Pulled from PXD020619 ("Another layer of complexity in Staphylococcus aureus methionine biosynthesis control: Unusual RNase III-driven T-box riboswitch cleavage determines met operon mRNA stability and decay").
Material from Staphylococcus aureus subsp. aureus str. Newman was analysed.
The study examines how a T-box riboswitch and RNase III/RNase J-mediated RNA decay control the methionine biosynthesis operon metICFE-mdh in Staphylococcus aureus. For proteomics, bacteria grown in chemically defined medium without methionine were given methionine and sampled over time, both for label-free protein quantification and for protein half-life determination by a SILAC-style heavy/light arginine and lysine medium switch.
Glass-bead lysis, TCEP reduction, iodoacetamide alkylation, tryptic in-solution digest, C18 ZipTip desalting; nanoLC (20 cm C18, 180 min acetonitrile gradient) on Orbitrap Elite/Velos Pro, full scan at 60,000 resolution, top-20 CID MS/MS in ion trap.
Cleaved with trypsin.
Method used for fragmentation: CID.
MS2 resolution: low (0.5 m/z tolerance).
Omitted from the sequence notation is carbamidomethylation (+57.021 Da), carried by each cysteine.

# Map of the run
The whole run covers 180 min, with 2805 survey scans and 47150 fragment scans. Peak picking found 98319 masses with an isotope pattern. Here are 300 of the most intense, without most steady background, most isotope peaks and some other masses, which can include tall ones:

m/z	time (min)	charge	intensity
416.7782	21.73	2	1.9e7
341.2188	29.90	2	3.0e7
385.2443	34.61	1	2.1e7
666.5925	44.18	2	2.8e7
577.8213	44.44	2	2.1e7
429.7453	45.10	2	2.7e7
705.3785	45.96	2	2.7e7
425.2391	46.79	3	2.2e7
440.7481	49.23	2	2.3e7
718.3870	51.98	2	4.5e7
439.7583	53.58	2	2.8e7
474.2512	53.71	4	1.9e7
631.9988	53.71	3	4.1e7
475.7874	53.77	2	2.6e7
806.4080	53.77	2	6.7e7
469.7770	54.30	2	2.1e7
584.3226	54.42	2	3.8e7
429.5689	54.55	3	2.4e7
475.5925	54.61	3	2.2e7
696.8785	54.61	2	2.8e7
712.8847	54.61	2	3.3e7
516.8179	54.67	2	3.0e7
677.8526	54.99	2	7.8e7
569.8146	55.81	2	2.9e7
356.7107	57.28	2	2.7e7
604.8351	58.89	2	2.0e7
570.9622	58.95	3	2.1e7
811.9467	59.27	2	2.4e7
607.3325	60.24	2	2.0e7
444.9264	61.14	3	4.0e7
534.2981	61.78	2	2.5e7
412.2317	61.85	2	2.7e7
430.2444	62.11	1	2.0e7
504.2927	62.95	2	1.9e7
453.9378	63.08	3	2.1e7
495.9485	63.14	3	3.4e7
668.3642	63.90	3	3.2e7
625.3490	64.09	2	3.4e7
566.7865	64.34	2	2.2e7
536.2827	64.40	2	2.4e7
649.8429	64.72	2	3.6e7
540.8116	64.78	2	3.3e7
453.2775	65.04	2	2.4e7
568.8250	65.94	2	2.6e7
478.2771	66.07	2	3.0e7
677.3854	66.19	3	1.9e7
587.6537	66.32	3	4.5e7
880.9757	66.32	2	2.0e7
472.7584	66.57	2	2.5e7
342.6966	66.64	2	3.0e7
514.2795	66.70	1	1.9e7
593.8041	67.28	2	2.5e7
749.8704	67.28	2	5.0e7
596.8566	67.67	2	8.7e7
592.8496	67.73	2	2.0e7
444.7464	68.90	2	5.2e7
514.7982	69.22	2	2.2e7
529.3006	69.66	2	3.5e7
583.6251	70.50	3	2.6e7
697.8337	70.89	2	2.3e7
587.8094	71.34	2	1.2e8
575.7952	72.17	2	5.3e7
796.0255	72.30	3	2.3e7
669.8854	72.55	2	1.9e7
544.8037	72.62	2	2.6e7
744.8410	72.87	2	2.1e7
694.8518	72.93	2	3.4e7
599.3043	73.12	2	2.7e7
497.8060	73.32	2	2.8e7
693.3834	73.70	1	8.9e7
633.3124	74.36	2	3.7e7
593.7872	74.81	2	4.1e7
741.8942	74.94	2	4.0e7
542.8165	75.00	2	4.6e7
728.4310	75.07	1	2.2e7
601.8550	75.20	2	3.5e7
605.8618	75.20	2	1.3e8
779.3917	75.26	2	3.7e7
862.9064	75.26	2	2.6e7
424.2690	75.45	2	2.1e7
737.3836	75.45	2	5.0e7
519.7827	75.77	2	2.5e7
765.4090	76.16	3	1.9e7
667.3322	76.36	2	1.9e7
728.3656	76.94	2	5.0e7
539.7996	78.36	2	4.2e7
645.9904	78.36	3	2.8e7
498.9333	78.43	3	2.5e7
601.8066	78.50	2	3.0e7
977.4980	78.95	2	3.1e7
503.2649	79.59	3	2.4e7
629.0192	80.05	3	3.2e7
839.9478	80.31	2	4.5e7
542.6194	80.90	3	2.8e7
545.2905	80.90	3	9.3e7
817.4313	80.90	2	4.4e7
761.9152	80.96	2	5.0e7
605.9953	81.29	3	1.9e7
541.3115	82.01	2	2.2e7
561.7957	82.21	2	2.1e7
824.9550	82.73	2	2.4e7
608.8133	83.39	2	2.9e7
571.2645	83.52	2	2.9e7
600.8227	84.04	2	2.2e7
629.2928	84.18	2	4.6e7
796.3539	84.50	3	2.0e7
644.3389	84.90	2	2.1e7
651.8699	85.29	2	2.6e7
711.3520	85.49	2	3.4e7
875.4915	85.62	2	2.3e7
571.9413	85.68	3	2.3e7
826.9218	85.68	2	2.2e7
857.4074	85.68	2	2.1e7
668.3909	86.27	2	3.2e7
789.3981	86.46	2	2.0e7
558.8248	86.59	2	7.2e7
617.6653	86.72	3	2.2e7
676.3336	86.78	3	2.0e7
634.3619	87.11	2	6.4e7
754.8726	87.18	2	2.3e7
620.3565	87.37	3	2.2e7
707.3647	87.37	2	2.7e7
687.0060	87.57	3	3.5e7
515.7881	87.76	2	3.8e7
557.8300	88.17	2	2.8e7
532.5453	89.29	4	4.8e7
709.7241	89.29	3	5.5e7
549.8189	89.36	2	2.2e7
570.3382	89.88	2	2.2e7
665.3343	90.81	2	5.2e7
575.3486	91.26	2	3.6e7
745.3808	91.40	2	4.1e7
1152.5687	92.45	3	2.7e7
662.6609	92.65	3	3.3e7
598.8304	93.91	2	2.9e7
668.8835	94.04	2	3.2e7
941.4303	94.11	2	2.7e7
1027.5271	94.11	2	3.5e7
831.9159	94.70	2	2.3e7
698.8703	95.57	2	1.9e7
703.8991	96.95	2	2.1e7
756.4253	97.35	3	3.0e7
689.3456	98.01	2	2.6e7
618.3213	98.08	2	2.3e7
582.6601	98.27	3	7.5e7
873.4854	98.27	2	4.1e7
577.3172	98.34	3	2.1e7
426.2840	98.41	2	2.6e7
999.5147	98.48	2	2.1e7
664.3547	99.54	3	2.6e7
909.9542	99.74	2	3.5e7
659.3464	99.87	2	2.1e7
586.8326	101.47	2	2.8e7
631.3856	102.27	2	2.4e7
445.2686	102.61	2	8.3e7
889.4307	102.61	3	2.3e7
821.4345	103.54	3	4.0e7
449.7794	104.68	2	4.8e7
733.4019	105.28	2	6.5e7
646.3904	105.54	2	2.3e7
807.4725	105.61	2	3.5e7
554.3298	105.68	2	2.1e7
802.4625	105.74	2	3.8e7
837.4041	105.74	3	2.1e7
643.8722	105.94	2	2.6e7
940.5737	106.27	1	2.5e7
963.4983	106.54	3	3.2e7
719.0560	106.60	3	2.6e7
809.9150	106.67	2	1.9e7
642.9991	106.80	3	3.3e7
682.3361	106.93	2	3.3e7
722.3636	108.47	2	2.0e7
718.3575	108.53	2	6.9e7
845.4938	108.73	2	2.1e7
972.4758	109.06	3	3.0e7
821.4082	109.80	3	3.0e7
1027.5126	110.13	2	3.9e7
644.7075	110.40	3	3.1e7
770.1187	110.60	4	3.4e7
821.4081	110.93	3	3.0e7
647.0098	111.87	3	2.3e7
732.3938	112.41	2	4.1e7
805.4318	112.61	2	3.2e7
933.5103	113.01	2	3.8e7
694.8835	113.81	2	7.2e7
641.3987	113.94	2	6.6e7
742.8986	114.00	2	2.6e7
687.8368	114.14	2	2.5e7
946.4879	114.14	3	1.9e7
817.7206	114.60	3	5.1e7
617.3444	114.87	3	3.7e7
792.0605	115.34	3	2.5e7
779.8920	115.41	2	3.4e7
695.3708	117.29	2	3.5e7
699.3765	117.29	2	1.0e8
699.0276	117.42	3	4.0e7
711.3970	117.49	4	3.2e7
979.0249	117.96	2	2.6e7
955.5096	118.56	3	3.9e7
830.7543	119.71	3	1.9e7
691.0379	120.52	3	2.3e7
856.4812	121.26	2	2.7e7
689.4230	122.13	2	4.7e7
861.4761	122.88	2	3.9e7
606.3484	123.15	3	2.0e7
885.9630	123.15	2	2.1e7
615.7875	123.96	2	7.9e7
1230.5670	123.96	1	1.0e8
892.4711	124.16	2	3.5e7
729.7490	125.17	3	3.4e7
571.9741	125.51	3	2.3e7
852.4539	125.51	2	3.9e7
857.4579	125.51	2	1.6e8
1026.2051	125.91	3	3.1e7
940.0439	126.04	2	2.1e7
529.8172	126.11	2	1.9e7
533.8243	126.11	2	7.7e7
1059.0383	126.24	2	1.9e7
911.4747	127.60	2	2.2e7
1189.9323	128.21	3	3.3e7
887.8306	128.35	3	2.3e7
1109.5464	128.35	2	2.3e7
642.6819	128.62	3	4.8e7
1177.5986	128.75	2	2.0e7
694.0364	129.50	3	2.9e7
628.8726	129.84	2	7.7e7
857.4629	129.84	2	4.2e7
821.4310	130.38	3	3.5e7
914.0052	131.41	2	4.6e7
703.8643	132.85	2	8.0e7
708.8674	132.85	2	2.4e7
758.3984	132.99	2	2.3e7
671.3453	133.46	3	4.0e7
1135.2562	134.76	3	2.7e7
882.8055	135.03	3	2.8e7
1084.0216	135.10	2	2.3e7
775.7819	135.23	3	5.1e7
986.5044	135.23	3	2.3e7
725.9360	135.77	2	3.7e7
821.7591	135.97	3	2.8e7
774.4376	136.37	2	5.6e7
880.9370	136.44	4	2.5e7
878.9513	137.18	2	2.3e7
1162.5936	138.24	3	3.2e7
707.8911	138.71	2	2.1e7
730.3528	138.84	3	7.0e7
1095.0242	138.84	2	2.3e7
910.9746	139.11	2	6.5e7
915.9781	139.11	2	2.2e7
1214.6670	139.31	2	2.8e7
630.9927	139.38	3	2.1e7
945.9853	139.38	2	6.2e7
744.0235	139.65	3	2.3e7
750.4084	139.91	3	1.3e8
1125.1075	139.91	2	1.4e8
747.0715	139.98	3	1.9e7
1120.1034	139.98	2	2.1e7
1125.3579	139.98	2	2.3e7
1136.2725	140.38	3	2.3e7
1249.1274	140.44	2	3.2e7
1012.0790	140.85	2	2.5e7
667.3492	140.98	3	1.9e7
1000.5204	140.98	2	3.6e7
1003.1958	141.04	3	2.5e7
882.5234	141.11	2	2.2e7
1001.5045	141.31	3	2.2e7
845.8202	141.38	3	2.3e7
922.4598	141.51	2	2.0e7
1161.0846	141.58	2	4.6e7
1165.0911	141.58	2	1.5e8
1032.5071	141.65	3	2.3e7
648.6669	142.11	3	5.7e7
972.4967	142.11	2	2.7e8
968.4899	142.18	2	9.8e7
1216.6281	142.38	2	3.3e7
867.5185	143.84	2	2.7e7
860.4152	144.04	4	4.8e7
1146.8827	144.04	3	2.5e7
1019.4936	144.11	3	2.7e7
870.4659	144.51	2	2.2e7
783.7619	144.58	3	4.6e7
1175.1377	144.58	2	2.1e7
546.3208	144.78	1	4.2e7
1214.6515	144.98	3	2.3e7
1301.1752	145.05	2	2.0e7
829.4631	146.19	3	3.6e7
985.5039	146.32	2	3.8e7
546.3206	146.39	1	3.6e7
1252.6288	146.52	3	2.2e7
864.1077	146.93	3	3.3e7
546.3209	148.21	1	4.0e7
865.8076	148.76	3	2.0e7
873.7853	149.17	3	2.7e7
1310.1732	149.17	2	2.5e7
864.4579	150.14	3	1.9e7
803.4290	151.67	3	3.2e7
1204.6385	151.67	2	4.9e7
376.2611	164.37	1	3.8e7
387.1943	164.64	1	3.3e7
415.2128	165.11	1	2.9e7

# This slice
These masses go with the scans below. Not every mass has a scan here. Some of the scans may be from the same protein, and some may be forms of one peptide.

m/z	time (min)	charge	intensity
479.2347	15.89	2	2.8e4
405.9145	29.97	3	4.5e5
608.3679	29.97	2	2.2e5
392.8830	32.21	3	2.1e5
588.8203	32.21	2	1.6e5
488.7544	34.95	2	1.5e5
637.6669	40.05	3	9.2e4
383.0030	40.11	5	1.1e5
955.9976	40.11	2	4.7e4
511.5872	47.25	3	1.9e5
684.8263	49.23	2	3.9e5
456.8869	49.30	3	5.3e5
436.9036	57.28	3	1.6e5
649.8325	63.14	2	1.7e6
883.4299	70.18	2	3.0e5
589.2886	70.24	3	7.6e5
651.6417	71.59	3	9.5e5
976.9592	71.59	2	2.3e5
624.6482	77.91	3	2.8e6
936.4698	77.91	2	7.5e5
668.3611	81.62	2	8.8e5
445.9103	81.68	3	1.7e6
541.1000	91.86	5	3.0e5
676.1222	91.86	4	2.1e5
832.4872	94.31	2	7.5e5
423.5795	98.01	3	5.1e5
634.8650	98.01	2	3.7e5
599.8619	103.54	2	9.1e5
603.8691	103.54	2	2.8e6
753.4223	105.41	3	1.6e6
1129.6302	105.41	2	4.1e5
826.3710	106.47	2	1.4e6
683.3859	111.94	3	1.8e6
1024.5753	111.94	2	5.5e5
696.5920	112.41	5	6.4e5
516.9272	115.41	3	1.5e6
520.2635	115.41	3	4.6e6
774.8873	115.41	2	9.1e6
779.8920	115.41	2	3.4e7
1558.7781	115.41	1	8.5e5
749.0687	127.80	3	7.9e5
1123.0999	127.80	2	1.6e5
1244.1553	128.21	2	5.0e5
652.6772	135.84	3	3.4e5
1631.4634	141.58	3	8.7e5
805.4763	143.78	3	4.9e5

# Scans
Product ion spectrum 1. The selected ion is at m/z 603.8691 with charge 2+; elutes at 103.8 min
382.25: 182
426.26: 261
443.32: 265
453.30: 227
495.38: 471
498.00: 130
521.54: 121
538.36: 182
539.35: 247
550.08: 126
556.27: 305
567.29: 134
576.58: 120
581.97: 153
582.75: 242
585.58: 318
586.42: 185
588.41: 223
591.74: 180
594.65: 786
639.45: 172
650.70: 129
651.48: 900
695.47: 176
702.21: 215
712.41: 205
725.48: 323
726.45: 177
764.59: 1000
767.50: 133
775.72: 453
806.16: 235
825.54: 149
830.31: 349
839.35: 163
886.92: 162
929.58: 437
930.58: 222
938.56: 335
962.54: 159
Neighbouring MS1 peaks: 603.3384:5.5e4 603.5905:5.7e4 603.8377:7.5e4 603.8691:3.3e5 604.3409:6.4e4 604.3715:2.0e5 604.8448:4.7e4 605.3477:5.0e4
Rank 1: AGSNILGVILNK(+8.01)
Match confidence: near certain, 99%
Annotation: y3+ = 382.25; b5-NH3+ = 426.26; b5+ = 443.32; y4+ = 495.38; b6-H2O+ = 538.36; b6-NH3+ = 539.35; b6+ = 556.27; precursor-H2O++ = 594.65; y6+ = 651.48; b8-NH3+ = 695.47; b8+ = 712.41; y7+ = 764.59; b9+ = 825.54; b10+ = 938.56

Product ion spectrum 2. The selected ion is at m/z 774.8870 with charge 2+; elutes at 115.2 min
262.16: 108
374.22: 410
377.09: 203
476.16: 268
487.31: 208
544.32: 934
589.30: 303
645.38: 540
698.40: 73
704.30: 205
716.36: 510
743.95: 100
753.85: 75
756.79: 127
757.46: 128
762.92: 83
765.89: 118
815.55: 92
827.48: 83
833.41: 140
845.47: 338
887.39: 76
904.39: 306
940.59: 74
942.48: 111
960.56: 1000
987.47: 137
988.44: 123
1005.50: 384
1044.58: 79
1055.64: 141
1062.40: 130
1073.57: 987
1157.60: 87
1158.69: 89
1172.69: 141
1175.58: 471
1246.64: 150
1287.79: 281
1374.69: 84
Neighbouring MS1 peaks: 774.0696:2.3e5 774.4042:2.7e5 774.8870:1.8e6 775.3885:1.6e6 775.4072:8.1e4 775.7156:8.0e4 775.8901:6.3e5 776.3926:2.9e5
Rank 1: NFDVLDEATGLAQR
Match confidence: near certain, 99%
Annotation: b2+ = 262.16; y3+ = 374.22; b3+ = 377.09; b4+ = 476.16; y4+ = 487.31; y5+ = 544.32; b5+ = 589.30; y6+ = 645.38; y7-H2O+ = 698.40; b6+ = 704.30; y7+ = 716.36; precursor-H2O++ = 765.89; y8-H2O+ = 827.48; b7+ = 833.41; y8+ = 845.47; b8-NH3+ = 887.39; b8+ = 904.39; y9-H2O+ = 942.48; y9+ = 960.56; b9-H2O+ = 987.47; b9+ = 1005.50; b10-H2O+ = 1044.58; y10-H2O+ = 1055.64; b10+ = 1062.40; y10+ = 1073.57; b11-H2O+ = 1157.60; y11+ = 1172.69; b11+ = 1175.58; b12+ = 1246.64; y12+ = 1287.79; b13+ = 1374.69

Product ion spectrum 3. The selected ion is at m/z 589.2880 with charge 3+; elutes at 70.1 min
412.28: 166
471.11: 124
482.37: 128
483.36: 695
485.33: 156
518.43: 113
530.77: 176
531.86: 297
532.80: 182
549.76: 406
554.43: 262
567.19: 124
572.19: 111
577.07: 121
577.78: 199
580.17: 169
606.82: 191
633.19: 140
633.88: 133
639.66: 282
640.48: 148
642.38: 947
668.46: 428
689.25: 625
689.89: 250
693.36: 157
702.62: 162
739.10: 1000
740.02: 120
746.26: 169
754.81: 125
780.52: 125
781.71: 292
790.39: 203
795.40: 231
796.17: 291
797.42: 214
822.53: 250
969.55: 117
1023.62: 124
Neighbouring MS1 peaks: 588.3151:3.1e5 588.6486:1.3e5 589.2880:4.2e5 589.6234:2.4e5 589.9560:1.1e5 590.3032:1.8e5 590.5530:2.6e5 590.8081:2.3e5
Rank 1: DAAVHAQEFENAANLR(+10.01)
Match confidence: near certain, 99%
Annotation: y3+ = 412.28; y4+ = 483.36; b9++ = 485.33; b10++ = 549.76; y5+ = 554.43; b11++ = 606.82; b12++ = 642.38; y6+ = 668.46; b7+ = 693.36; y14++ = 790.39; b8+ = 822.53; b9+ = 969.55

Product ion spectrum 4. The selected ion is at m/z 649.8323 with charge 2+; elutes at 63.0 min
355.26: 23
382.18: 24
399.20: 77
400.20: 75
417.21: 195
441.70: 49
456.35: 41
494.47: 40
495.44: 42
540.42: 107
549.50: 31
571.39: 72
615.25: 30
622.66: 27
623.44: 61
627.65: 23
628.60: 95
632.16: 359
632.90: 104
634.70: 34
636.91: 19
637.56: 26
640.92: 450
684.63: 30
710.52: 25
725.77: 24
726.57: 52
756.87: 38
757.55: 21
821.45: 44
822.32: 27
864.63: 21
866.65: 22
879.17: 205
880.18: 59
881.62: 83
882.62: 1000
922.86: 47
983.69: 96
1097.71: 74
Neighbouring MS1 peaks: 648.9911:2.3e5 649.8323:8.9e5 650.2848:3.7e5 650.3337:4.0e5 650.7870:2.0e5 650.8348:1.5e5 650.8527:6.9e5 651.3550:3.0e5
Rank 1: SNNTPTLDSLAR(+10.01)
Match confidence: near certain, 99%
Annotation: b4-H2O+ = 399.20; b4+ = 417.21; y4+ = 456.35; y10-H2O++ = 540.42; y10++ = 549.50; y5+ = 571.39; b6+ = 615.25; precursor-H2O++ = 640.92; y6+ = 684.63; b7-H2O+ = 710.52; y8-H2O+ = 864.63; y8+ = 882.62; y9+ = 983.69; y10+ = 1097.71

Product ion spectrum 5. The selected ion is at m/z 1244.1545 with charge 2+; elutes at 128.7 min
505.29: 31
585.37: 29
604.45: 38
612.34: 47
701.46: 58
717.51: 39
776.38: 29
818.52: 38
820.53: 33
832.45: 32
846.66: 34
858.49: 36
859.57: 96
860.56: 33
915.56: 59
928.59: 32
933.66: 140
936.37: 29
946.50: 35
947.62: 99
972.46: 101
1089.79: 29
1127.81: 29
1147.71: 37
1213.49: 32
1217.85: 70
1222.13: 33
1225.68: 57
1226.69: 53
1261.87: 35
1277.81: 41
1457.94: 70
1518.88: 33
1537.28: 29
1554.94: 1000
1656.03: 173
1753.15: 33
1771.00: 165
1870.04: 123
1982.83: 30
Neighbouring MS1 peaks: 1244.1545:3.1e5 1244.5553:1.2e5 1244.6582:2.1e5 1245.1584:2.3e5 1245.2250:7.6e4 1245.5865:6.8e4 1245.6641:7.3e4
Rank 1: YDIIIVDTPPVNTVTDAQLYAR(+10.01)
Match confidence: near certain, 99%
Annotation: b4+ = 505.29; b6+ = 717.51; b7+ = 832.45; y7+ = 846.66; b8-H2O+ = 915.56; b8+ = 933.66; y8+ = 947.62; b10+ = 1127.81; y10+ = 1147.71; y11+ = 1261.87; y13+ = 1457.94; y14+ = 1554.94; y15+ = 1656.03; y16-H2O+ = 1753.15; y16+ = 1771.00; y17+ = 1870.04

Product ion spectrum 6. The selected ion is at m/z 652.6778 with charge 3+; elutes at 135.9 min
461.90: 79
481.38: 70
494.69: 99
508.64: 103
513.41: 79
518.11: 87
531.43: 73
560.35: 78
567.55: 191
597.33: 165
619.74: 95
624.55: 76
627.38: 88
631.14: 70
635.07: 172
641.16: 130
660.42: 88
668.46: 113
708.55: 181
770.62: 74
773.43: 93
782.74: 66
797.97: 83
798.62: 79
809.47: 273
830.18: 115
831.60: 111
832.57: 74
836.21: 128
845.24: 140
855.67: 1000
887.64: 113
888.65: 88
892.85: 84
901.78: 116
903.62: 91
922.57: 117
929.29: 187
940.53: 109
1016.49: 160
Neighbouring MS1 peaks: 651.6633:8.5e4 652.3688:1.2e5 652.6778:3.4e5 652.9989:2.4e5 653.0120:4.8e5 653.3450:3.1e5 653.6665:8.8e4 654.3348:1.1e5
Rank 1: FQHFIDDIMTNLNVIK(+8.01)
Match confidence: near certain, 99%
Annotation: y8-H2O++ = 461.90; y4+ = 481.38; b8++ = 508.64; b4+ = 560.35; y6+ = 708.55; y7+ = 809.47; b14++ = 845.24; b15++ = 901.78; y8-H2O+ = 922.57; y8+ = 940.53; b8+ = 1016.49

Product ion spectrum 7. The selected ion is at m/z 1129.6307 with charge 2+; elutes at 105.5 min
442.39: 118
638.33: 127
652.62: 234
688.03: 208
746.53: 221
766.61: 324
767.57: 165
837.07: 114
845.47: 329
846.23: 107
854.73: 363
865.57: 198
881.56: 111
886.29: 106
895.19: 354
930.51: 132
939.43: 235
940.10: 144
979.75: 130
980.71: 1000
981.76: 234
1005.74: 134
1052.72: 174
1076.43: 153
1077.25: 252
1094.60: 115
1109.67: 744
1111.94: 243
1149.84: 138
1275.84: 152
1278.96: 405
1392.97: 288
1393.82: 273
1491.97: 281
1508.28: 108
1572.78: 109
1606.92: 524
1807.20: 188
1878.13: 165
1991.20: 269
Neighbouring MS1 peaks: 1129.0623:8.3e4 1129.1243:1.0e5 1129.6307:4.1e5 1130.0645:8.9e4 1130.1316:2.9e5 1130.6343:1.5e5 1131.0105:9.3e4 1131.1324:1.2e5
Rank 1: R(+10.01)FQPVQVDEPSVVDTVAILK(+8.01)
Match confidence: near certain, 99%
Annotation: b3+ = 442.39; b5+ = 638.33; y6+ = 652.62; b13++ = 746.53; b6+ = 766.61; b15++ = 854.73; b7+ = 865.57; b16-H2O++ = 895.19; b8+ = 980.71; b8+ isotope = 981.76; y10+ = 1052.72; b9+ = 1109.67; y11+ = 1149.84; b11-H2O+ = 1275.84; y12+ = 1278.96; b12+ = 1392.97; b13+ = 1491.97; b14+ = 1606.92; b16+ = 1807.20; b17+ = 1878.13; b18+ = 1991.20

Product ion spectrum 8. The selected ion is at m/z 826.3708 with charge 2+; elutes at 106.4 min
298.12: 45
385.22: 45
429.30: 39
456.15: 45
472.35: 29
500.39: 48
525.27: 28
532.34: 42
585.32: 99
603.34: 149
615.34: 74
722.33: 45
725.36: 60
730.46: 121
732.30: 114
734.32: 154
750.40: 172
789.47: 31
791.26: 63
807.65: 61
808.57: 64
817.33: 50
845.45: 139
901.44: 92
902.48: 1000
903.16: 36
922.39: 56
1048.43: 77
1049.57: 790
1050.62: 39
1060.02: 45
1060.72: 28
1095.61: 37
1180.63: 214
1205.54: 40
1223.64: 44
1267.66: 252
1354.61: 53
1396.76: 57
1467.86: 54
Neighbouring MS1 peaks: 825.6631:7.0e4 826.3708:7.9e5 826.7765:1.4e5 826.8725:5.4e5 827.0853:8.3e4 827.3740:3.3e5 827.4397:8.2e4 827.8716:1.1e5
Rank 1: ALAESMFGDDDAMIR(+10.01)
Match confidence: near certain, 99%
Annotation: b4+ = 385.22; y3+ = 429.30; b5+ = 472.35; y4+ = 500.39; y9++ = 525.27; b6-H2O+ = 585.32; b6+ = 603.34; y5+ = 615.34; y6+ = 730.46; b7-H2O+ = 732.30; y13++ = 734.32; b7+ = 750.40; b8-H2O+ = 789.47; b8+ = 807.65; y7+ = 845.45; y8+ = 902.48; b9+ = 922.39; y9+ = 1049.57; y9+ isotope = 1050.62; y10+ = 1180.63; b12-H2O+ = 1205.54; b12+ = 1223.64; y11+ = 1267.66; b13+ = 1354.61; y12+ = 1396.76

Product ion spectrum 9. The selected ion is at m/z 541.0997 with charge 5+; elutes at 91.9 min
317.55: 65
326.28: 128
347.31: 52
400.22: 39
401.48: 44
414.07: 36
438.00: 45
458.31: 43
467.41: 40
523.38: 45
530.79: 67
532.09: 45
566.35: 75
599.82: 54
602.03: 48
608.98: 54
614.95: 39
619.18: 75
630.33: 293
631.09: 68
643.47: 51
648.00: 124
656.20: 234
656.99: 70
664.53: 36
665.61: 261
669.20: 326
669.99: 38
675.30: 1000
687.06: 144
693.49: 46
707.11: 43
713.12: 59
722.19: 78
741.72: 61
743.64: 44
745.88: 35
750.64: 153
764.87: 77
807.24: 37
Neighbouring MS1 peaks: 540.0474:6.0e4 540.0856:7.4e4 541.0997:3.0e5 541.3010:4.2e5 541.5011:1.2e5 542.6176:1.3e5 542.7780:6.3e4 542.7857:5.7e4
Rank 1: LNHSNIGTEHLLLGLMK(+8.01)EPEGIAAK(+8.01)
Match confidence: very likely, 90%
Annotation: y5+ = 467.41; b5+ = 566.35; y12++ = 630.33; y18+++ or b12-H2O++ = 656.20; b12++ = 665.61; y19-H2O+++ = 669.20; y19+++ = 675.30; y13++ = 687.06; y7+ = 693.49; y14++ = 743.64; b14++ = 750.64

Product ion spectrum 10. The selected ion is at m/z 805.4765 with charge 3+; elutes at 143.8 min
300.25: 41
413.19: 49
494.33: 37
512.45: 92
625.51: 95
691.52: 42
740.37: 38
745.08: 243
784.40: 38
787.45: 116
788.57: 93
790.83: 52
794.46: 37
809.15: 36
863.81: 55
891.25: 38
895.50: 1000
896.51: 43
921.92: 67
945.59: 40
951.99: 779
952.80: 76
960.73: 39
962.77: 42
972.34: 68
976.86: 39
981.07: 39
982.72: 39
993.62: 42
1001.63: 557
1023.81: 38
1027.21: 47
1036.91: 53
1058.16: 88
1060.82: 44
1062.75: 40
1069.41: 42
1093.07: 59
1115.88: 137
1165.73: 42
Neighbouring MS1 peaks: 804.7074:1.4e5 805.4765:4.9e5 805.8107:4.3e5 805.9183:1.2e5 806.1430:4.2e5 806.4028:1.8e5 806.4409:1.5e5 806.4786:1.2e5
Rank 1: LADIVLWDPIFFGVK(+8.01)PELVVK(+8.01)
Match confidence: very likely, 90%
Annotation: b3+ = 300.25; b4+ = 413.19; b5-H2O+ = 494.33; b5+ = 512.45; b6+ = 625.51; y13++ = 745.08; y15++ = 895.50; y16++ = 951.99; y17++ = 1001.63; b9+ = 1023.81; y18++ = 1058.16; y19++ = 1115.88

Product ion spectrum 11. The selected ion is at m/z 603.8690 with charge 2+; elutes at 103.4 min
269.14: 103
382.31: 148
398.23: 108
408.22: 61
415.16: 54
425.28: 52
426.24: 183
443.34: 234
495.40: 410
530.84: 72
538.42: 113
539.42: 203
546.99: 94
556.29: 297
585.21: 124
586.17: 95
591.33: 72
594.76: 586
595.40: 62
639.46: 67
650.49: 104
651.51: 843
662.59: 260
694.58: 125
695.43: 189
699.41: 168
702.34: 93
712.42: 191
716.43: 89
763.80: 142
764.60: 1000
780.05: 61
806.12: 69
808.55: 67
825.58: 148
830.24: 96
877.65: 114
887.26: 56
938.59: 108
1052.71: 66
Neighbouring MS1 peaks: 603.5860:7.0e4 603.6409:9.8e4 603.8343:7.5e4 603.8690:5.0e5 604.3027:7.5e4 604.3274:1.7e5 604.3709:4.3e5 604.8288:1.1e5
The same precursor as scan 1 and at about the same time. The peaks in common include scan 1's b6+, b8+, b9+, b10+, y3+, y4+, y6+ and y7+.
Rank 1: AGSNILGVILNK(+8.01)
Match confidence: near certain, 99%
Annotation: y2+ = 269.14; y3+ = 382.31; a5+ = 415.16; b5-H2O+ = 425.28; b5-NH3+ = 426.24; b5+ = 443.34; y4+ = 495.40; y10-H2O++ = 530.84; b6-H2O+ = 538.42; b6-NH3+ = 539.42; b6+ = 556.29; precursor-H2O++ = 594.76; y6+ = 651.51; b8-NH3+ = 695.43; b8+ = 712.42; y7+ = 764.60; b9-NH3+ = 808.55; b9+ = 825.58; y8+ = 877.65; b10+ = 938.59; b11+ = 1052.71

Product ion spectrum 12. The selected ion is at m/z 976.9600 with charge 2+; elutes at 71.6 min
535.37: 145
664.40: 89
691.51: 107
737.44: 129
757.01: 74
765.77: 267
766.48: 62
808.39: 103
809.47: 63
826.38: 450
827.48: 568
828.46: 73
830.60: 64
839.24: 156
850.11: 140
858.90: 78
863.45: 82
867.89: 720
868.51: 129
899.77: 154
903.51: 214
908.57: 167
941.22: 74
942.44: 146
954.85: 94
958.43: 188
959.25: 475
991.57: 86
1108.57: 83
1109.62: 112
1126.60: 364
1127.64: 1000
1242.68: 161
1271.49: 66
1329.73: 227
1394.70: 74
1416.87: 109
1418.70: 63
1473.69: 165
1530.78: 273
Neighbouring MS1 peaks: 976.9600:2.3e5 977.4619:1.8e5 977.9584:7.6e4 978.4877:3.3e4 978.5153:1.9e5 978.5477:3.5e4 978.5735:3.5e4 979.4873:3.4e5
Rank 1: FAGFGGSSDGQDYETIR(+10.01)K(+8.01)
Match confidence: near certain, 99%
Annotation: y4+ = 535.37; y5+ = 664.40; y13++ = 737.44; y14-H2O++ = 757.01; y14++ = 765.77; b9-H2O+ = 808.39; b9+ = 826.38; y6+ = 827.48; y6+ isotope = 828.46; y15-H2O++ = 830.60; y16-H2O++ = 858.90; y16++ = 867.89; y17++ = 903.51; y7+ = 942.44; b12-H2O+ = 1108.57; y9-H2O+ = 1109.62; b12+ = 1126.60; y9+ = 1127.64; y10+ = 1242.68; b13-H2O+ = 1271.49; y11+ = 1329.73; y12+ = 1416.87; b14+ = 1418.70; y13+ = 1473.69; y14+ = 1530.78

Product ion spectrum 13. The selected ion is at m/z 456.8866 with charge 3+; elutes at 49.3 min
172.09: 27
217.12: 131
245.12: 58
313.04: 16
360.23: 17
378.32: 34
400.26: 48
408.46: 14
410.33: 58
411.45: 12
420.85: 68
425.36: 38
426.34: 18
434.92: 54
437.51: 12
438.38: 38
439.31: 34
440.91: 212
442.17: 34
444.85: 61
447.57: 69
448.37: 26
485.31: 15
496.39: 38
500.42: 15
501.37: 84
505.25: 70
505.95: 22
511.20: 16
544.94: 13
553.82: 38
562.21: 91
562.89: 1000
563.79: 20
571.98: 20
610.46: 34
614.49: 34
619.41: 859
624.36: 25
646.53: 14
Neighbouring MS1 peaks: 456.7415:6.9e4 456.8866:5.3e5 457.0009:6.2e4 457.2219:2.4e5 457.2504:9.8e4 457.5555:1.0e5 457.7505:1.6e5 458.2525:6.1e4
Rank 1: MLDEHEITSQR(+10.01)
Match confidence: near certain, 99%
Annotation: a2+ = 217.12; b2+ = 245.12; b6++ = 378.32; y3+ = 400.26; b7++ = 434.92; y7++ = 440.91; y4+ = 501.37; y8++ = 505.25; y9++ = 562.89; y5+ = 614.49; y10++ = 619.41

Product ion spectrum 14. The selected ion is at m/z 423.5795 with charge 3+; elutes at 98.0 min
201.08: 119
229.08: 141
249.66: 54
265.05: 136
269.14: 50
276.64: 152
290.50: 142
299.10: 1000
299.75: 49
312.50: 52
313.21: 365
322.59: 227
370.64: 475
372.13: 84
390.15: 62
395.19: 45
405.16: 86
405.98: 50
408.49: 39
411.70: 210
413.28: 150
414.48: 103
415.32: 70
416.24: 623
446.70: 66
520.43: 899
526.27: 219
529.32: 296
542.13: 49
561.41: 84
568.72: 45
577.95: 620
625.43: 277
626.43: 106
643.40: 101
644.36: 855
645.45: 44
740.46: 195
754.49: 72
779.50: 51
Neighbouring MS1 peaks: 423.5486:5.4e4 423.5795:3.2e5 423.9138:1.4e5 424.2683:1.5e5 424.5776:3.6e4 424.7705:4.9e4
Rank 1: FK(+8.01)ELVDLFNK(+8.01)
Match confidence: near certain, 99%
Annotation: y2+ = 269.14; b5++ = 313.21; y5++ = 322.59; b6++ = 370.64; y6++ = 372.13; b3-H2O+ = 395.19; b3+ = 413.28; y3+ = 416.24; b4+ = 526.27; y4+ = 529.32; y9++ = 561.41; b5+ = 625.43; b5+ isotope = 626.43; y5+ = 644.36; y5+ isotope = 645.45; b6+ = 740.46

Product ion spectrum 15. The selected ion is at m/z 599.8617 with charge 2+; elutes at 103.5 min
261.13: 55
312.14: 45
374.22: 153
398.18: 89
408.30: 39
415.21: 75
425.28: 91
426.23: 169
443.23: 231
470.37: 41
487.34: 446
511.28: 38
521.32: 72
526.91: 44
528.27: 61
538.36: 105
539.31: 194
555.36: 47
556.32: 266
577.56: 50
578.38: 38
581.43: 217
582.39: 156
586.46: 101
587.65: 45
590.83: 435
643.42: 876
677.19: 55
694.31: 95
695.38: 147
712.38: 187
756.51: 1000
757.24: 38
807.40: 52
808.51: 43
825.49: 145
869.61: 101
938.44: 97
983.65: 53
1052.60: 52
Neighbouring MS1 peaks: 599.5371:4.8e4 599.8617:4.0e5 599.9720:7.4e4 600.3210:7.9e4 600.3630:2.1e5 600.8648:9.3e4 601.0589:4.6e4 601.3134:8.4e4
Against scan 11, the neutral mass is about 8.01 Da lighter. Recurring here: that scan's b5+, b6+, b8+, b9+, b10+ and b11+. Shifted by that mass: that scan's y2+ to 261.13, y3+ to 374.22, y4+ to 487.34, y6+ to 643.42, y7+ to 756.51.
Rank 1: AGSNILGVILNK
Match confidence: near certain, 99%
Annotation: y2+ = 261.13; b4-H2O+ = 312.14; y3+ = 374.22; a5+ = 415.21; b5-H2O+ = 425.28; b5-NH3+ = 426.23; b5+ = 443.23; y4-NH3+ = 470.37; y4+ = 487.34; a6+ = 528.27; b6-H2O+ = 538.36; b6-NH3+ = 539.31; y11-H2O++ = 555.36; b6+ = 556.32; y5+ = 586.46; y5+ isotope = 587.65; precursor-H2O++ = 590.83; y6+ = 643.42; b8-H2O+ = 694.31; b8-NH3+ = 695.38; b8+ = 712.38; y7+ = 756.51; b9-H2O+ = 807.40; b9+ = 825.49; y8+ = 869.61; b10+ = 938.44; y9+ = 983.65; b11+ = 1052.60

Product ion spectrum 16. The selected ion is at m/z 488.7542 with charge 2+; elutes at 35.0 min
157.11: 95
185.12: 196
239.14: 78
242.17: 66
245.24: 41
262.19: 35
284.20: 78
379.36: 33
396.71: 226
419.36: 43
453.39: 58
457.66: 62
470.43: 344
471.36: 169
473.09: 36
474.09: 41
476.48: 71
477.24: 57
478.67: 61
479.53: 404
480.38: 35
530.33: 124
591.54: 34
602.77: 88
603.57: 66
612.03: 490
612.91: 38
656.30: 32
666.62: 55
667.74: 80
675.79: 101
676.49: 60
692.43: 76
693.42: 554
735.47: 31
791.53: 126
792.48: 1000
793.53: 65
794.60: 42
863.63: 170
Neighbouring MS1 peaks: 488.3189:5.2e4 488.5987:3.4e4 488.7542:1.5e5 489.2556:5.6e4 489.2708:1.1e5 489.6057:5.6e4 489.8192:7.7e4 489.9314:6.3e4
Rank 1: IAVYCGASK(+8.01)
Match confidence: near certain, 99%
Annotation: a2+ = 157.11; b2+ = 185.12; y2+ = 242.17; b3+ = 284.20; y7++ = 396.71; a4+ = 419.36; precursor-H2O++ = 479.53; y5+ = 530.33; y6-NH3+ = 676.49; y6+ = 693.42; b7+ = 735.47; y7+ = 792.48; y7+ isotope = 793.53; y8+ = 863.63

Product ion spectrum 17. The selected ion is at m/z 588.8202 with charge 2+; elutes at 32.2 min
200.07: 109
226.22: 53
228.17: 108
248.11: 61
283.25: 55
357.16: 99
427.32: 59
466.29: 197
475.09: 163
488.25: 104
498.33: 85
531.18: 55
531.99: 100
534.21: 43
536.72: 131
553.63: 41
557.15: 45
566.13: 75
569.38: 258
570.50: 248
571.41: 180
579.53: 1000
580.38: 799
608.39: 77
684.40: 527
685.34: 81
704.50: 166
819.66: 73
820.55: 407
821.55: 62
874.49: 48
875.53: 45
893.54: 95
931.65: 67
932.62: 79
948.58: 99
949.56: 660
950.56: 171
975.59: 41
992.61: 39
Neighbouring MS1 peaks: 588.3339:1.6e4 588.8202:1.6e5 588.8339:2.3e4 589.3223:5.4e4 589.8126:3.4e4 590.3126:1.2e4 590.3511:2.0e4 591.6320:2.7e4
Rank 1: NIEK(+8.01)DAALER(+10.01)
Match confidence: near certain, 99%
Annotation: a2+ = 200.07; b2+ = 228.17; b3+ = 357.16; y3+ = 427.32; y8-H2O++ = 466.29; y4+ = 498.33; y9++ = 531.99; y5+ = 569.38; precursor-H2O++ = 579.53; b5+ = 608.39; y6+ = 684.40; y6+ isotope = 685.34; y7+ = 820.55; y7+ isotope = 821.55; y8-H2O+ = 931.65; y8-NH3+ = 932.62; y8+ = 949.56; y8+ isotope = 950.56; b9-NH3+ = 975.59; b9+ = 992.61

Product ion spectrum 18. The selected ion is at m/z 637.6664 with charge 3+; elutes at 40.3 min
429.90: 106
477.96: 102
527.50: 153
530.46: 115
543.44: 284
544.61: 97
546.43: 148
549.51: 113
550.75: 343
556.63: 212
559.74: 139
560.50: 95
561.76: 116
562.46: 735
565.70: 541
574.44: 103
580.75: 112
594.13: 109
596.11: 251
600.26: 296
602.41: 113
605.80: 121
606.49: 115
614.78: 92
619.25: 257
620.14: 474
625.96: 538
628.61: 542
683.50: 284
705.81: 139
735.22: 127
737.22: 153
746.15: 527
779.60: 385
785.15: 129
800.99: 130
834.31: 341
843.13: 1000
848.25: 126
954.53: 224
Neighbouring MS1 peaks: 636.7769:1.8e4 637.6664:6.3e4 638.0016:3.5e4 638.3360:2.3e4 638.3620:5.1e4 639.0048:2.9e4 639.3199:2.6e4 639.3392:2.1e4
Rank 1: LIGHGQDHVGTLHYTPR(+10.01)
Match confidence: near certain, 99%
Annotation: b8++ = 429.90; y8++ = 477.96; y9++ = 527.50; y4+ = 546.43; b11-H2O++ = 549.51; y15+++ = 562.46; y10++ = 596.11; y16+++ = 600.26; b6+ = 606.49; b12++ = 614.78; y5+ = 683.50; y13++ = 746.15; y15++ = 843.13; y8+ = 954.53

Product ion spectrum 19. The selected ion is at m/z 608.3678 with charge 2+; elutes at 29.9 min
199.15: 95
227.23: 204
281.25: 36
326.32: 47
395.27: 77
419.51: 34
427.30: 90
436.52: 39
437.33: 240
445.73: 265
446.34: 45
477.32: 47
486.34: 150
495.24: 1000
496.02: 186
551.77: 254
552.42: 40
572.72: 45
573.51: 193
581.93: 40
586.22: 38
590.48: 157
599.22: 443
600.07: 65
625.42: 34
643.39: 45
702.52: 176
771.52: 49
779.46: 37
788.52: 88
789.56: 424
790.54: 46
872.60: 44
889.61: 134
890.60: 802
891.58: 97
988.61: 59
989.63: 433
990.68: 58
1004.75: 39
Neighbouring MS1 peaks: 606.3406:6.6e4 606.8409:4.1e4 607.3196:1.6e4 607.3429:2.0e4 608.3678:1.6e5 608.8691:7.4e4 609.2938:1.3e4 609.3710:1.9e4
Rank 1: LLVTSEK(+8.01)PGAGK(+8.01)
Match confidence: near certain, 99%
Annotation: a2+ = 199.15; b2+ = 227.23; b3+ = 326.32; y8++ = 395.27; b4+ = 427.30; y5+ = 437.33; y9++ = 445.73; a5+ or y10-H2O++ = 486.34; y10++ = 495.24; y11++ = 551.77; y6+ = 573.51; precursor-H2O++ = 599.22; b6-H2O+ = 625.42; b6+ = 643.39; y7+ = 702.52; y8-H2O+ = 771.52; b7+ = 779.46; y8+ = 789.56; y8+ isotope = 790.54; y9-H2O+ = 872.60; y9+ = 890.60; y9+ isotope = 891.58; y10+ = 989.63; y10+ isotope = 990.68; b10+ = 1004.75

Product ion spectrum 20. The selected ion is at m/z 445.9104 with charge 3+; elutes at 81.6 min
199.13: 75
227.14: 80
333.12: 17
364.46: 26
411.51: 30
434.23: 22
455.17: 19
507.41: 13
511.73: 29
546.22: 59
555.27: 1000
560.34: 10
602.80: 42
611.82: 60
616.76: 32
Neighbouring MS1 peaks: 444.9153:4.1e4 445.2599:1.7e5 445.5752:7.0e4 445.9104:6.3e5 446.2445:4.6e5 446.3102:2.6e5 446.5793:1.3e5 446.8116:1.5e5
Rank 1: LLSLEDTLHER(+10.01)
Match confidence: near certain, 99%
Annotation: a2+ = 199.13; b2+ = 227.14; y9++ = 555.27; y10-H2O++ = 602.80; y10++ = 611.82

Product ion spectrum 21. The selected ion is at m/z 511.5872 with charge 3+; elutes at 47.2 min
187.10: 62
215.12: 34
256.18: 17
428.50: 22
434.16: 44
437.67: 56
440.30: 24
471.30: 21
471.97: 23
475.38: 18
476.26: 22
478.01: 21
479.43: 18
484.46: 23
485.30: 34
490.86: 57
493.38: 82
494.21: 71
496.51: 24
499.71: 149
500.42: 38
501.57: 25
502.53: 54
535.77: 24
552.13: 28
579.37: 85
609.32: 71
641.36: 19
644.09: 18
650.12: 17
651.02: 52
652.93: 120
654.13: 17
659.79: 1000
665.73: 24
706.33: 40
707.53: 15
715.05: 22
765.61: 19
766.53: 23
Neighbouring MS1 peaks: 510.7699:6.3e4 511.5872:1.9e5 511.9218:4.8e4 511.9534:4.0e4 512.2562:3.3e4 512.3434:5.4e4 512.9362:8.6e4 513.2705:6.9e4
Rank 1: TLTNNDFNEYK(+8.01)R(+10.01)
Match confidence: long shot, 25%
Annotation: b2+ = 215.12; y3+ = 484.46; y9++ = 609.32; y10++ = 659.79

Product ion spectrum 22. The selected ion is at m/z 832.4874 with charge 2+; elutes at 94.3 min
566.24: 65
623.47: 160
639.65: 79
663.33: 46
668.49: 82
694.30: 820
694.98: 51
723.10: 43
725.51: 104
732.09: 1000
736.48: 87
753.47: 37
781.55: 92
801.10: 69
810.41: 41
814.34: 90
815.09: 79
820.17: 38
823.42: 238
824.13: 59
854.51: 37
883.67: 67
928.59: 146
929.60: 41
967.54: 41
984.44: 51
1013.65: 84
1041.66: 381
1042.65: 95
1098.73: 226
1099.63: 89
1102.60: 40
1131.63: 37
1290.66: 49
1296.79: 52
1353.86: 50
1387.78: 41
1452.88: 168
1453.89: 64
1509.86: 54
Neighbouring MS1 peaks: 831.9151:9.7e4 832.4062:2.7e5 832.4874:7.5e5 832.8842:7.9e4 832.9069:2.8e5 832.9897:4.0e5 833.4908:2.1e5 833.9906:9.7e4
Rank 1: R(+10.01)PIGSFIFLGPTGVGK(+8.01)
Match confidence: toss-up, 50%
Other possibilities: R(+10.01)PIGSFLFLGPTGVGK(+8.01), toss-up, 50%
These differ only by I and L, which have the same mass.
Annotation (best match): y7+ = 623.47; b6+ = 668.49; y8+ = 736.48; a7+ = 753.47; b7+ = 781.55; precursor-H2O++ = 823.42; y9+ = 883.67; b8+ = 928.59; b8+ isotope = 929.60; a9+ = 1013.65; b9+ = 1041.66; b9+ isotope = 1042.65; b10+ = 1098.73; b10+ isotope = 1099.63; b12+ = 1296.79; b13+ = 1353.86; b14+ = 1452.88; b14+ isotope = 1453.89; b15+ = 1509.86

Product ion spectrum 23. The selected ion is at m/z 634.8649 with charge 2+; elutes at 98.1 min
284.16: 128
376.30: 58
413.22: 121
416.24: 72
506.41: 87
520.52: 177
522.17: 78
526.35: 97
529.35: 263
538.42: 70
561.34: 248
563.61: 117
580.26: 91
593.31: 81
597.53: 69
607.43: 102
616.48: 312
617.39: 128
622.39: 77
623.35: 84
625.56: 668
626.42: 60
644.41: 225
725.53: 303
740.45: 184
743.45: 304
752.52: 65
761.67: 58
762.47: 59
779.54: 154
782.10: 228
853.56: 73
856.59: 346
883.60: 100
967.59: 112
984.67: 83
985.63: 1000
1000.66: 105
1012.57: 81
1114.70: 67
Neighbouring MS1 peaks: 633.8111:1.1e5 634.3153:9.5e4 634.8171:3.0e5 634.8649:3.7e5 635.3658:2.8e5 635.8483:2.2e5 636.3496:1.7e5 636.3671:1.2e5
Same neutral mass as scan 14, at another charge and at about the same time. The peaks in common include scan 14's b3+, b4+, b6+, y3+, y4+, y5+ and y9++.
Rank 1: FK(+8.01)ELVDLFNK(+8.01)
Match confidence: near certain, 99%
Annotation: b2+ = 284.16; b3+ = 413.22; y3+ = 416.24; b4+ = 526.35; y4+ = 529.35; y9++ = 561.34; a5+ = 597.53; b5-H2O+ = 607.43; y5+ = 644.41; b6+ = 740.45; y6+ = 743.45; b7+ = 853.56; y7+ = 856.59; y8-H2O+ = 967.59; y8+ = 985.63; b8+ = 1000.66; b9+ = 1114.70

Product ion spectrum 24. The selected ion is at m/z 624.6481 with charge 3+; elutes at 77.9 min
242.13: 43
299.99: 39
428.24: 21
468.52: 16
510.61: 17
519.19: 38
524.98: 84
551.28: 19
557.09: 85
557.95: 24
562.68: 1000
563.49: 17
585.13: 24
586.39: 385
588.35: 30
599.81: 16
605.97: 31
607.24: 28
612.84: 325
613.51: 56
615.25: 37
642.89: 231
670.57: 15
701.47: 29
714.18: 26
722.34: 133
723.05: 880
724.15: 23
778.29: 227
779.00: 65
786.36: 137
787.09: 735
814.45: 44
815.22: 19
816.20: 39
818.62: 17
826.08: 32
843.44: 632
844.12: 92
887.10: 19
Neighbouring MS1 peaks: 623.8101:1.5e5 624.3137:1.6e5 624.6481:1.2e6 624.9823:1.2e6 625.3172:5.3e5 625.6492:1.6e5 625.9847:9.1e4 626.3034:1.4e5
Rank 1: GELQCIGATTLDEYR(+10.01)K(+8.01)
Match confidence: very likely, 90%
Annotation: b4+ = 428.24; y13+++ = 524.98; y14-H2O+++ or y14-NH3+++ = 557.09; y14+++ = 562.68; y10++ = 586.39; b5+ = 588.35; y15+++ = 605.97; y4+ = 613.51; y11++ = 642.89; b6+ = 701.47; y12++ = 723.05; y13-H2O++ or y13-NH3++ = 778.29; y13++ = 787.09; y14++ = 843.44

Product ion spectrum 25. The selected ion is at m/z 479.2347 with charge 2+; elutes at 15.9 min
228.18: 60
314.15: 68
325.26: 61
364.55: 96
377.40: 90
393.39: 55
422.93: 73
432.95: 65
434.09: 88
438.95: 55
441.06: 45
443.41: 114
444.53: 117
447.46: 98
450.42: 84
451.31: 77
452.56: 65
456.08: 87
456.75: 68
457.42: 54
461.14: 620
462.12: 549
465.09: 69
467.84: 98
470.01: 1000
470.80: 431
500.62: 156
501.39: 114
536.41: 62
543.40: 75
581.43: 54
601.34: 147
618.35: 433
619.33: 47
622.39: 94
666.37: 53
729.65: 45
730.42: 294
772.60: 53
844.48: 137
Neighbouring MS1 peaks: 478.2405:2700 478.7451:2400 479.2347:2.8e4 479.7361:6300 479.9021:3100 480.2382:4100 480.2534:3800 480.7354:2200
Rank 1: INETESEK(+8.01)
Match confidence: near certain, 98%
Annotation: b2+ = 228.18; y7++ = 422.93; precursor-H2O++ = 470.01; y5+ = 601.34; y6+ = 730.42; y7+ = 844.48

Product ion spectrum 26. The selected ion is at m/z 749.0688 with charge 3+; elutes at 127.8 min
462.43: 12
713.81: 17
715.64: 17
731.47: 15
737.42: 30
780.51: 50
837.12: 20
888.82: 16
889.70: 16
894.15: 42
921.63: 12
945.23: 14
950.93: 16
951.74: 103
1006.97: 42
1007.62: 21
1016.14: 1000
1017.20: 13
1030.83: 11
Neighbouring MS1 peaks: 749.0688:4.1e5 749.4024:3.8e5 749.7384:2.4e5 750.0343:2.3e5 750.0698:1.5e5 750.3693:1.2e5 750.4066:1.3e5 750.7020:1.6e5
Rank 1: TIEDNLSELILDGNQIEGK(+8.01)K(+8.01)
Match confidence: very likely, 90%
Annotation: y13++ = 737.42; y14++ = 780.51; y16++ = 894.15; y17++ = 951.74; y18-H2O++ = 1006.97; y18++ = 1016.14

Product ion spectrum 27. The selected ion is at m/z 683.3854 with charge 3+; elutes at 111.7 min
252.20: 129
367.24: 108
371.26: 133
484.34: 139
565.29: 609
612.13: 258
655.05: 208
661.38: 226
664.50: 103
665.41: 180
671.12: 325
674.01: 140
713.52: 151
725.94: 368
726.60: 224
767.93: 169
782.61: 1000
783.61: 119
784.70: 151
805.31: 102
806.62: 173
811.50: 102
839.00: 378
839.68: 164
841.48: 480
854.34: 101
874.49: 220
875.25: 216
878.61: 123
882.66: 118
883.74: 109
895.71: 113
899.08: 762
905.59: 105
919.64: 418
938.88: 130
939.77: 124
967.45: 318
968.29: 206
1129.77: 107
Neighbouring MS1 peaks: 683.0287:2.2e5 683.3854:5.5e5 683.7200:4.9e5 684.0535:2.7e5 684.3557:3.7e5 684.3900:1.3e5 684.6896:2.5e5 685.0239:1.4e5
Rank 1: SLINK(+8.01)EILPFTAQAFDPK(+8.01)
Match confidence: very likely, 90%
Annotation: y2+ = 252.20; y3+ = 367.24; y10++ = 565.29; y6+ = 713.52; b14++ = 767.93; y7+ = 784.70; b7+ = 806.62; b15++ = 841.48; b16++ = 899.08; b8+ = 919.64; b17-H2O++ = 938.88; y10+ = 1129.77

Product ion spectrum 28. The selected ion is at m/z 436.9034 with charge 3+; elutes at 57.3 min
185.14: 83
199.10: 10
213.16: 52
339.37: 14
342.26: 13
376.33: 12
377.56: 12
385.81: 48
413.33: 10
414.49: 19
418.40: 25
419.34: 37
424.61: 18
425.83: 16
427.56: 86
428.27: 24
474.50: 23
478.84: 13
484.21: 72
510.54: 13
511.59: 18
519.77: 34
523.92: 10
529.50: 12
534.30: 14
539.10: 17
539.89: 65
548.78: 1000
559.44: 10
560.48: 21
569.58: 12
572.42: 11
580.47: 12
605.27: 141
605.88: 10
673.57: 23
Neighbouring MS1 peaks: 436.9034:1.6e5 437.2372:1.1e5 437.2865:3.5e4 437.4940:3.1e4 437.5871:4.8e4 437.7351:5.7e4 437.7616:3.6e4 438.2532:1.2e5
Rank 1: VIELSMDEAR(+10.01)K(+8.01)
Match confidence: near certain, 99%
Annotation: a2+ = 185.14; b2+ = 213.16; b7-H2O++ = 385.81; y7++ = 427.56; y8++ = 484.21; y9-H2O++ = 539.89; y9++ = 548.78; y10++ = 605.27; b6+ = 673.57

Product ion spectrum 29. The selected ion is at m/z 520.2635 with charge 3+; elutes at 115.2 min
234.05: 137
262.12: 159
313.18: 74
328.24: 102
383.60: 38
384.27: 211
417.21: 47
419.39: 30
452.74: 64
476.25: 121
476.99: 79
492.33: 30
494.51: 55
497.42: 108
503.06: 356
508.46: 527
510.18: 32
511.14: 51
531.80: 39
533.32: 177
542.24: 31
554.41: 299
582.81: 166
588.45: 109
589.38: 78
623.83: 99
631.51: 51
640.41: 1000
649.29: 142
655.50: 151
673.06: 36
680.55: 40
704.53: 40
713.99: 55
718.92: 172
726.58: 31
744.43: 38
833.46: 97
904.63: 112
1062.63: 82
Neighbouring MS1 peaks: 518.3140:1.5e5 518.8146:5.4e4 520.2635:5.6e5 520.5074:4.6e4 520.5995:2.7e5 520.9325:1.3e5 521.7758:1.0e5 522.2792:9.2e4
Relative to scan 2, the neutral mass is about 10.01 Da heavier. The peaks in common include that scan's b2+, b4+, b5+, b6+, b7+, b8+ and b10+. Moved by the same mass: that scan's y3+ to 384.27, y4+ to 497.42, y5+ to 554.41, y6+ to 655.50, y7+ to 726.58.
Rank 1: NFDVLDEATGLAQR(+10.01)
Match confidence: near certain, 99%
Annotation: b2+ = 262.12; y2+ = 313.18; y6++ = 328.24; y3+ = 384.27; b7++ = 417.21; y8-H2O++ = 419.39; b8++ = 452.74; b4+ = 476.25; y9-H2O++ = 476.99; b9-H2O++ = 494.51; y4+ = 497.42; b9++ = 503.06; b10++ = 531.80; y10-H2O++ = 533.32; y10++ = 542.24; y5+ = 554.41; y11-H2O++ = 582.81; b11++ = 588.45; b5+ = 589.38; b12++ = 623.83; y12-H2O++ = 640.41; y12++ = 649.29; y6+ = 655.50; b6+ = 704.53; y13-H2O++ = 713.99; y7+ = 726.58; b7+ = 833.46; b8+ = 904.63; b10+ = 1062.63

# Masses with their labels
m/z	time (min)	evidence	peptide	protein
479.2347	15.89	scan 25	INETESEK(+8.01)	clpC
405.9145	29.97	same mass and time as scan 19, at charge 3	LLVTSEK(+8.01)PGAGK(+8.01)	capB
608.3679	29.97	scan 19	LLVTSEK(+8.01)PGAGK(+8.01)	capB
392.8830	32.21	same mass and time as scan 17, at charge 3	NIEK(+8.01)DAALER(+10.01)	clpC
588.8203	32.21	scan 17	NIEK(+8.01)DAALER(+10.01)	clpC
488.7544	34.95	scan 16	IAVYCGASK(+8.01)	Cytokinin riboside 5'-monophosphate phosphoribohydrolase (A0A0H3KBF3)
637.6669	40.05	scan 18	LIGHGQDHVGTLHYTPR(+10.01)	clpC
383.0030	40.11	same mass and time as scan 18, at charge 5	LIGHGQDHVGTLHYTPR(+10.01)	clpC
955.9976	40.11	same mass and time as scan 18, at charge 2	LIGHGQDHVGTLHYTPR(+10.01)	clpC
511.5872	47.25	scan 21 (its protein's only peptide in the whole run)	TLTNNDFNEYK(+8.01)R(+10.01) (only a guess)	Uncharacterized protein (A0A0H3K6W5), if the peptide is right (rests on one peptide)
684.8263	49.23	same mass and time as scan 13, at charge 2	MLDEHEITSQR(+10.01)	Cytokinin riboside 5'-monophosphate phosphoribohydrolase (A0A0H3KBF3)
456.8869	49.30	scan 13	MLDEHEITSQR(+10.01)	Cytokinin riboside 5'-monophosphate phosphoribohydrolase (A0A0H3KBF3)
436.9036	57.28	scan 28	VIELSMDEAR(+10.01)K(+8.01)	clpC
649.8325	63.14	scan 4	SNNTPTLDSLAR(+10.01)	clpC
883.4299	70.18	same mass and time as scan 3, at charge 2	DAAVHAQEFENAANLR(+10.01)	clpC
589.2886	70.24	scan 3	DAAVHAQEFENAANLR(+10.01)	clpC
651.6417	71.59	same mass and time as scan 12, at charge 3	FAGFGGSSDGQDYETIR(+10.01)K(+8.01)	clpC
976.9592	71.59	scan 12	FAGFGGSSDGQDYETIR(+10.01)K(+8.01)	clpC
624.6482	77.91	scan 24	GELQCIGATTLDEYR(+10.01)K(+8.01)	clpC
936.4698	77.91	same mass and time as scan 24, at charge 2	GELQCIGATTLDEYR(+10.01)K(+8.01)	clpC
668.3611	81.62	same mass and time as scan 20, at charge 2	LLSLEDTLHER(+10.01)	clpC
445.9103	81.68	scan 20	LLSLEDTLHER(+10.01)	clpC
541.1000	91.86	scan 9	LNHSNIGTEHLLLGLMK(+8.01)EPEGIAAK(+8.01)	clpC
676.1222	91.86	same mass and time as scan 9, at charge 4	LNHSNIGTEHLLLGLMK(+8.01)EPEGIAAK(+8.01)	clpC
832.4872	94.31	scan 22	R(+10.01)PIGSFIFLGPTGVGK(+8.01) (I or L uncertain)	clpC (or a close relative)
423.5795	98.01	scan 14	FK(+8.01)ELVDLFNK(+8.01)	capB
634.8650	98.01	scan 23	FK(+8.01)ELVDLFNK(+8.01)	capB
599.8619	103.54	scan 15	AGSNILGVILNK	capB
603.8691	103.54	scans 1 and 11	AGSNILGVILNK(+8.01)	capB
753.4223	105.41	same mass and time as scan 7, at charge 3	R(+10.01)FQPVQVDEPSVVDTVAILK(+8.01)	clpC
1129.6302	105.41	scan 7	R(+10.01)FQPVQVDEPSVVDTVAILK(+8.01)	clpC
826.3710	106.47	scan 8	ALAESMFGDDDAMIR(+10.01)	clpC
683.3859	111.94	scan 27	SLINK(+8.01)EILPFTAQAFDPK(+8.01)	ahpC
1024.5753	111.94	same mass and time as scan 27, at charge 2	SLINK(+8.01)EILPFTAQAFDPK(+8.01)	ahpC
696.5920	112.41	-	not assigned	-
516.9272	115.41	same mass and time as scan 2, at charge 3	NFDVLDEATGLAQR	ahpC
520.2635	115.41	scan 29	NFDVLDEATGLAQR(+10.01)	ahpC
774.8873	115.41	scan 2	NFDVLDEATGLAQR	ahpC
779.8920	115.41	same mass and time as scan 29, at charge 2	NFDVLDEATGLAQR(+10.01)	ahpC
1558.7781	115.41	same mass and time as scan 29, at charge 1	NFDVLDEATGLAQR(+10.01)	ahpC
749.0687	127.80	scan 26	TIEDNLSELILDGNQIEGK(+8.01)K(+8.01)	clpC
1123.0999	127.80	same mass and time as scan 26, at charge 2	TIEDNLSELILDGNQIEGK(+8.01)K(+8.01)	clpC
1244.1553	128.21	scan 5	YDIIIVDTPPVNTVTDAQLYAR(+10.01)	capB
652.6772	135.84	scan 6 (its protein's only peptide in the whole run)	FQHFIDDIMTNLNVIK(+8.01)	Serine aminopeptidase S33 domain-containing protein (A0A0H3K6C1) (rests on one peptide)
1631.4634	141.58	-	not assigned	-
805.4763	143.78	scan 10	LADIVLWDPIFFGVK(+8.01)PELVVK(+8.01)	ureC

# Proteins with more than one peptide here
- Scans 1, 5, 11, 14, 15, 19 and 23: 4 peptides of non-specific protein-tyrosine kinase (capB, A0A0H3K5M2). These scans cover residues 47-58, 143-152, 154-175 and 204-215 of its 231 residues.
- Scans 2, 27 and 29: 2 peptides of Alkyl hydroperoxide reductase C (ahpC, P0A0B5). These scans cover residues 2-19 and 109-122 of its 189 residues.
- Scans 3, 4, 7, 8, 9, 12, 17, 18, 20, 22, 24, 25, 26 and 28: 14 peptides of ATP-dependent Clp protease ATP-binding subunit ClpC (clpC, Q99W78). These scans cover residues 24-48, 67-83, 87-97, 157-168, 307-352, 428-443, 491-509, 536-551, 557-571, 670-687 and 772-791 of its 818 residues. 1 of the peptides could also come from a close relative.
- Scans 13 and 16: 2 peptides of Cytokinin riboside 5'-monophosphate phosphoribohydrolase (NWMN_0649, A0A0H3KBF3). These scans cover residues 4-12 and 67-77 of its 188 residues.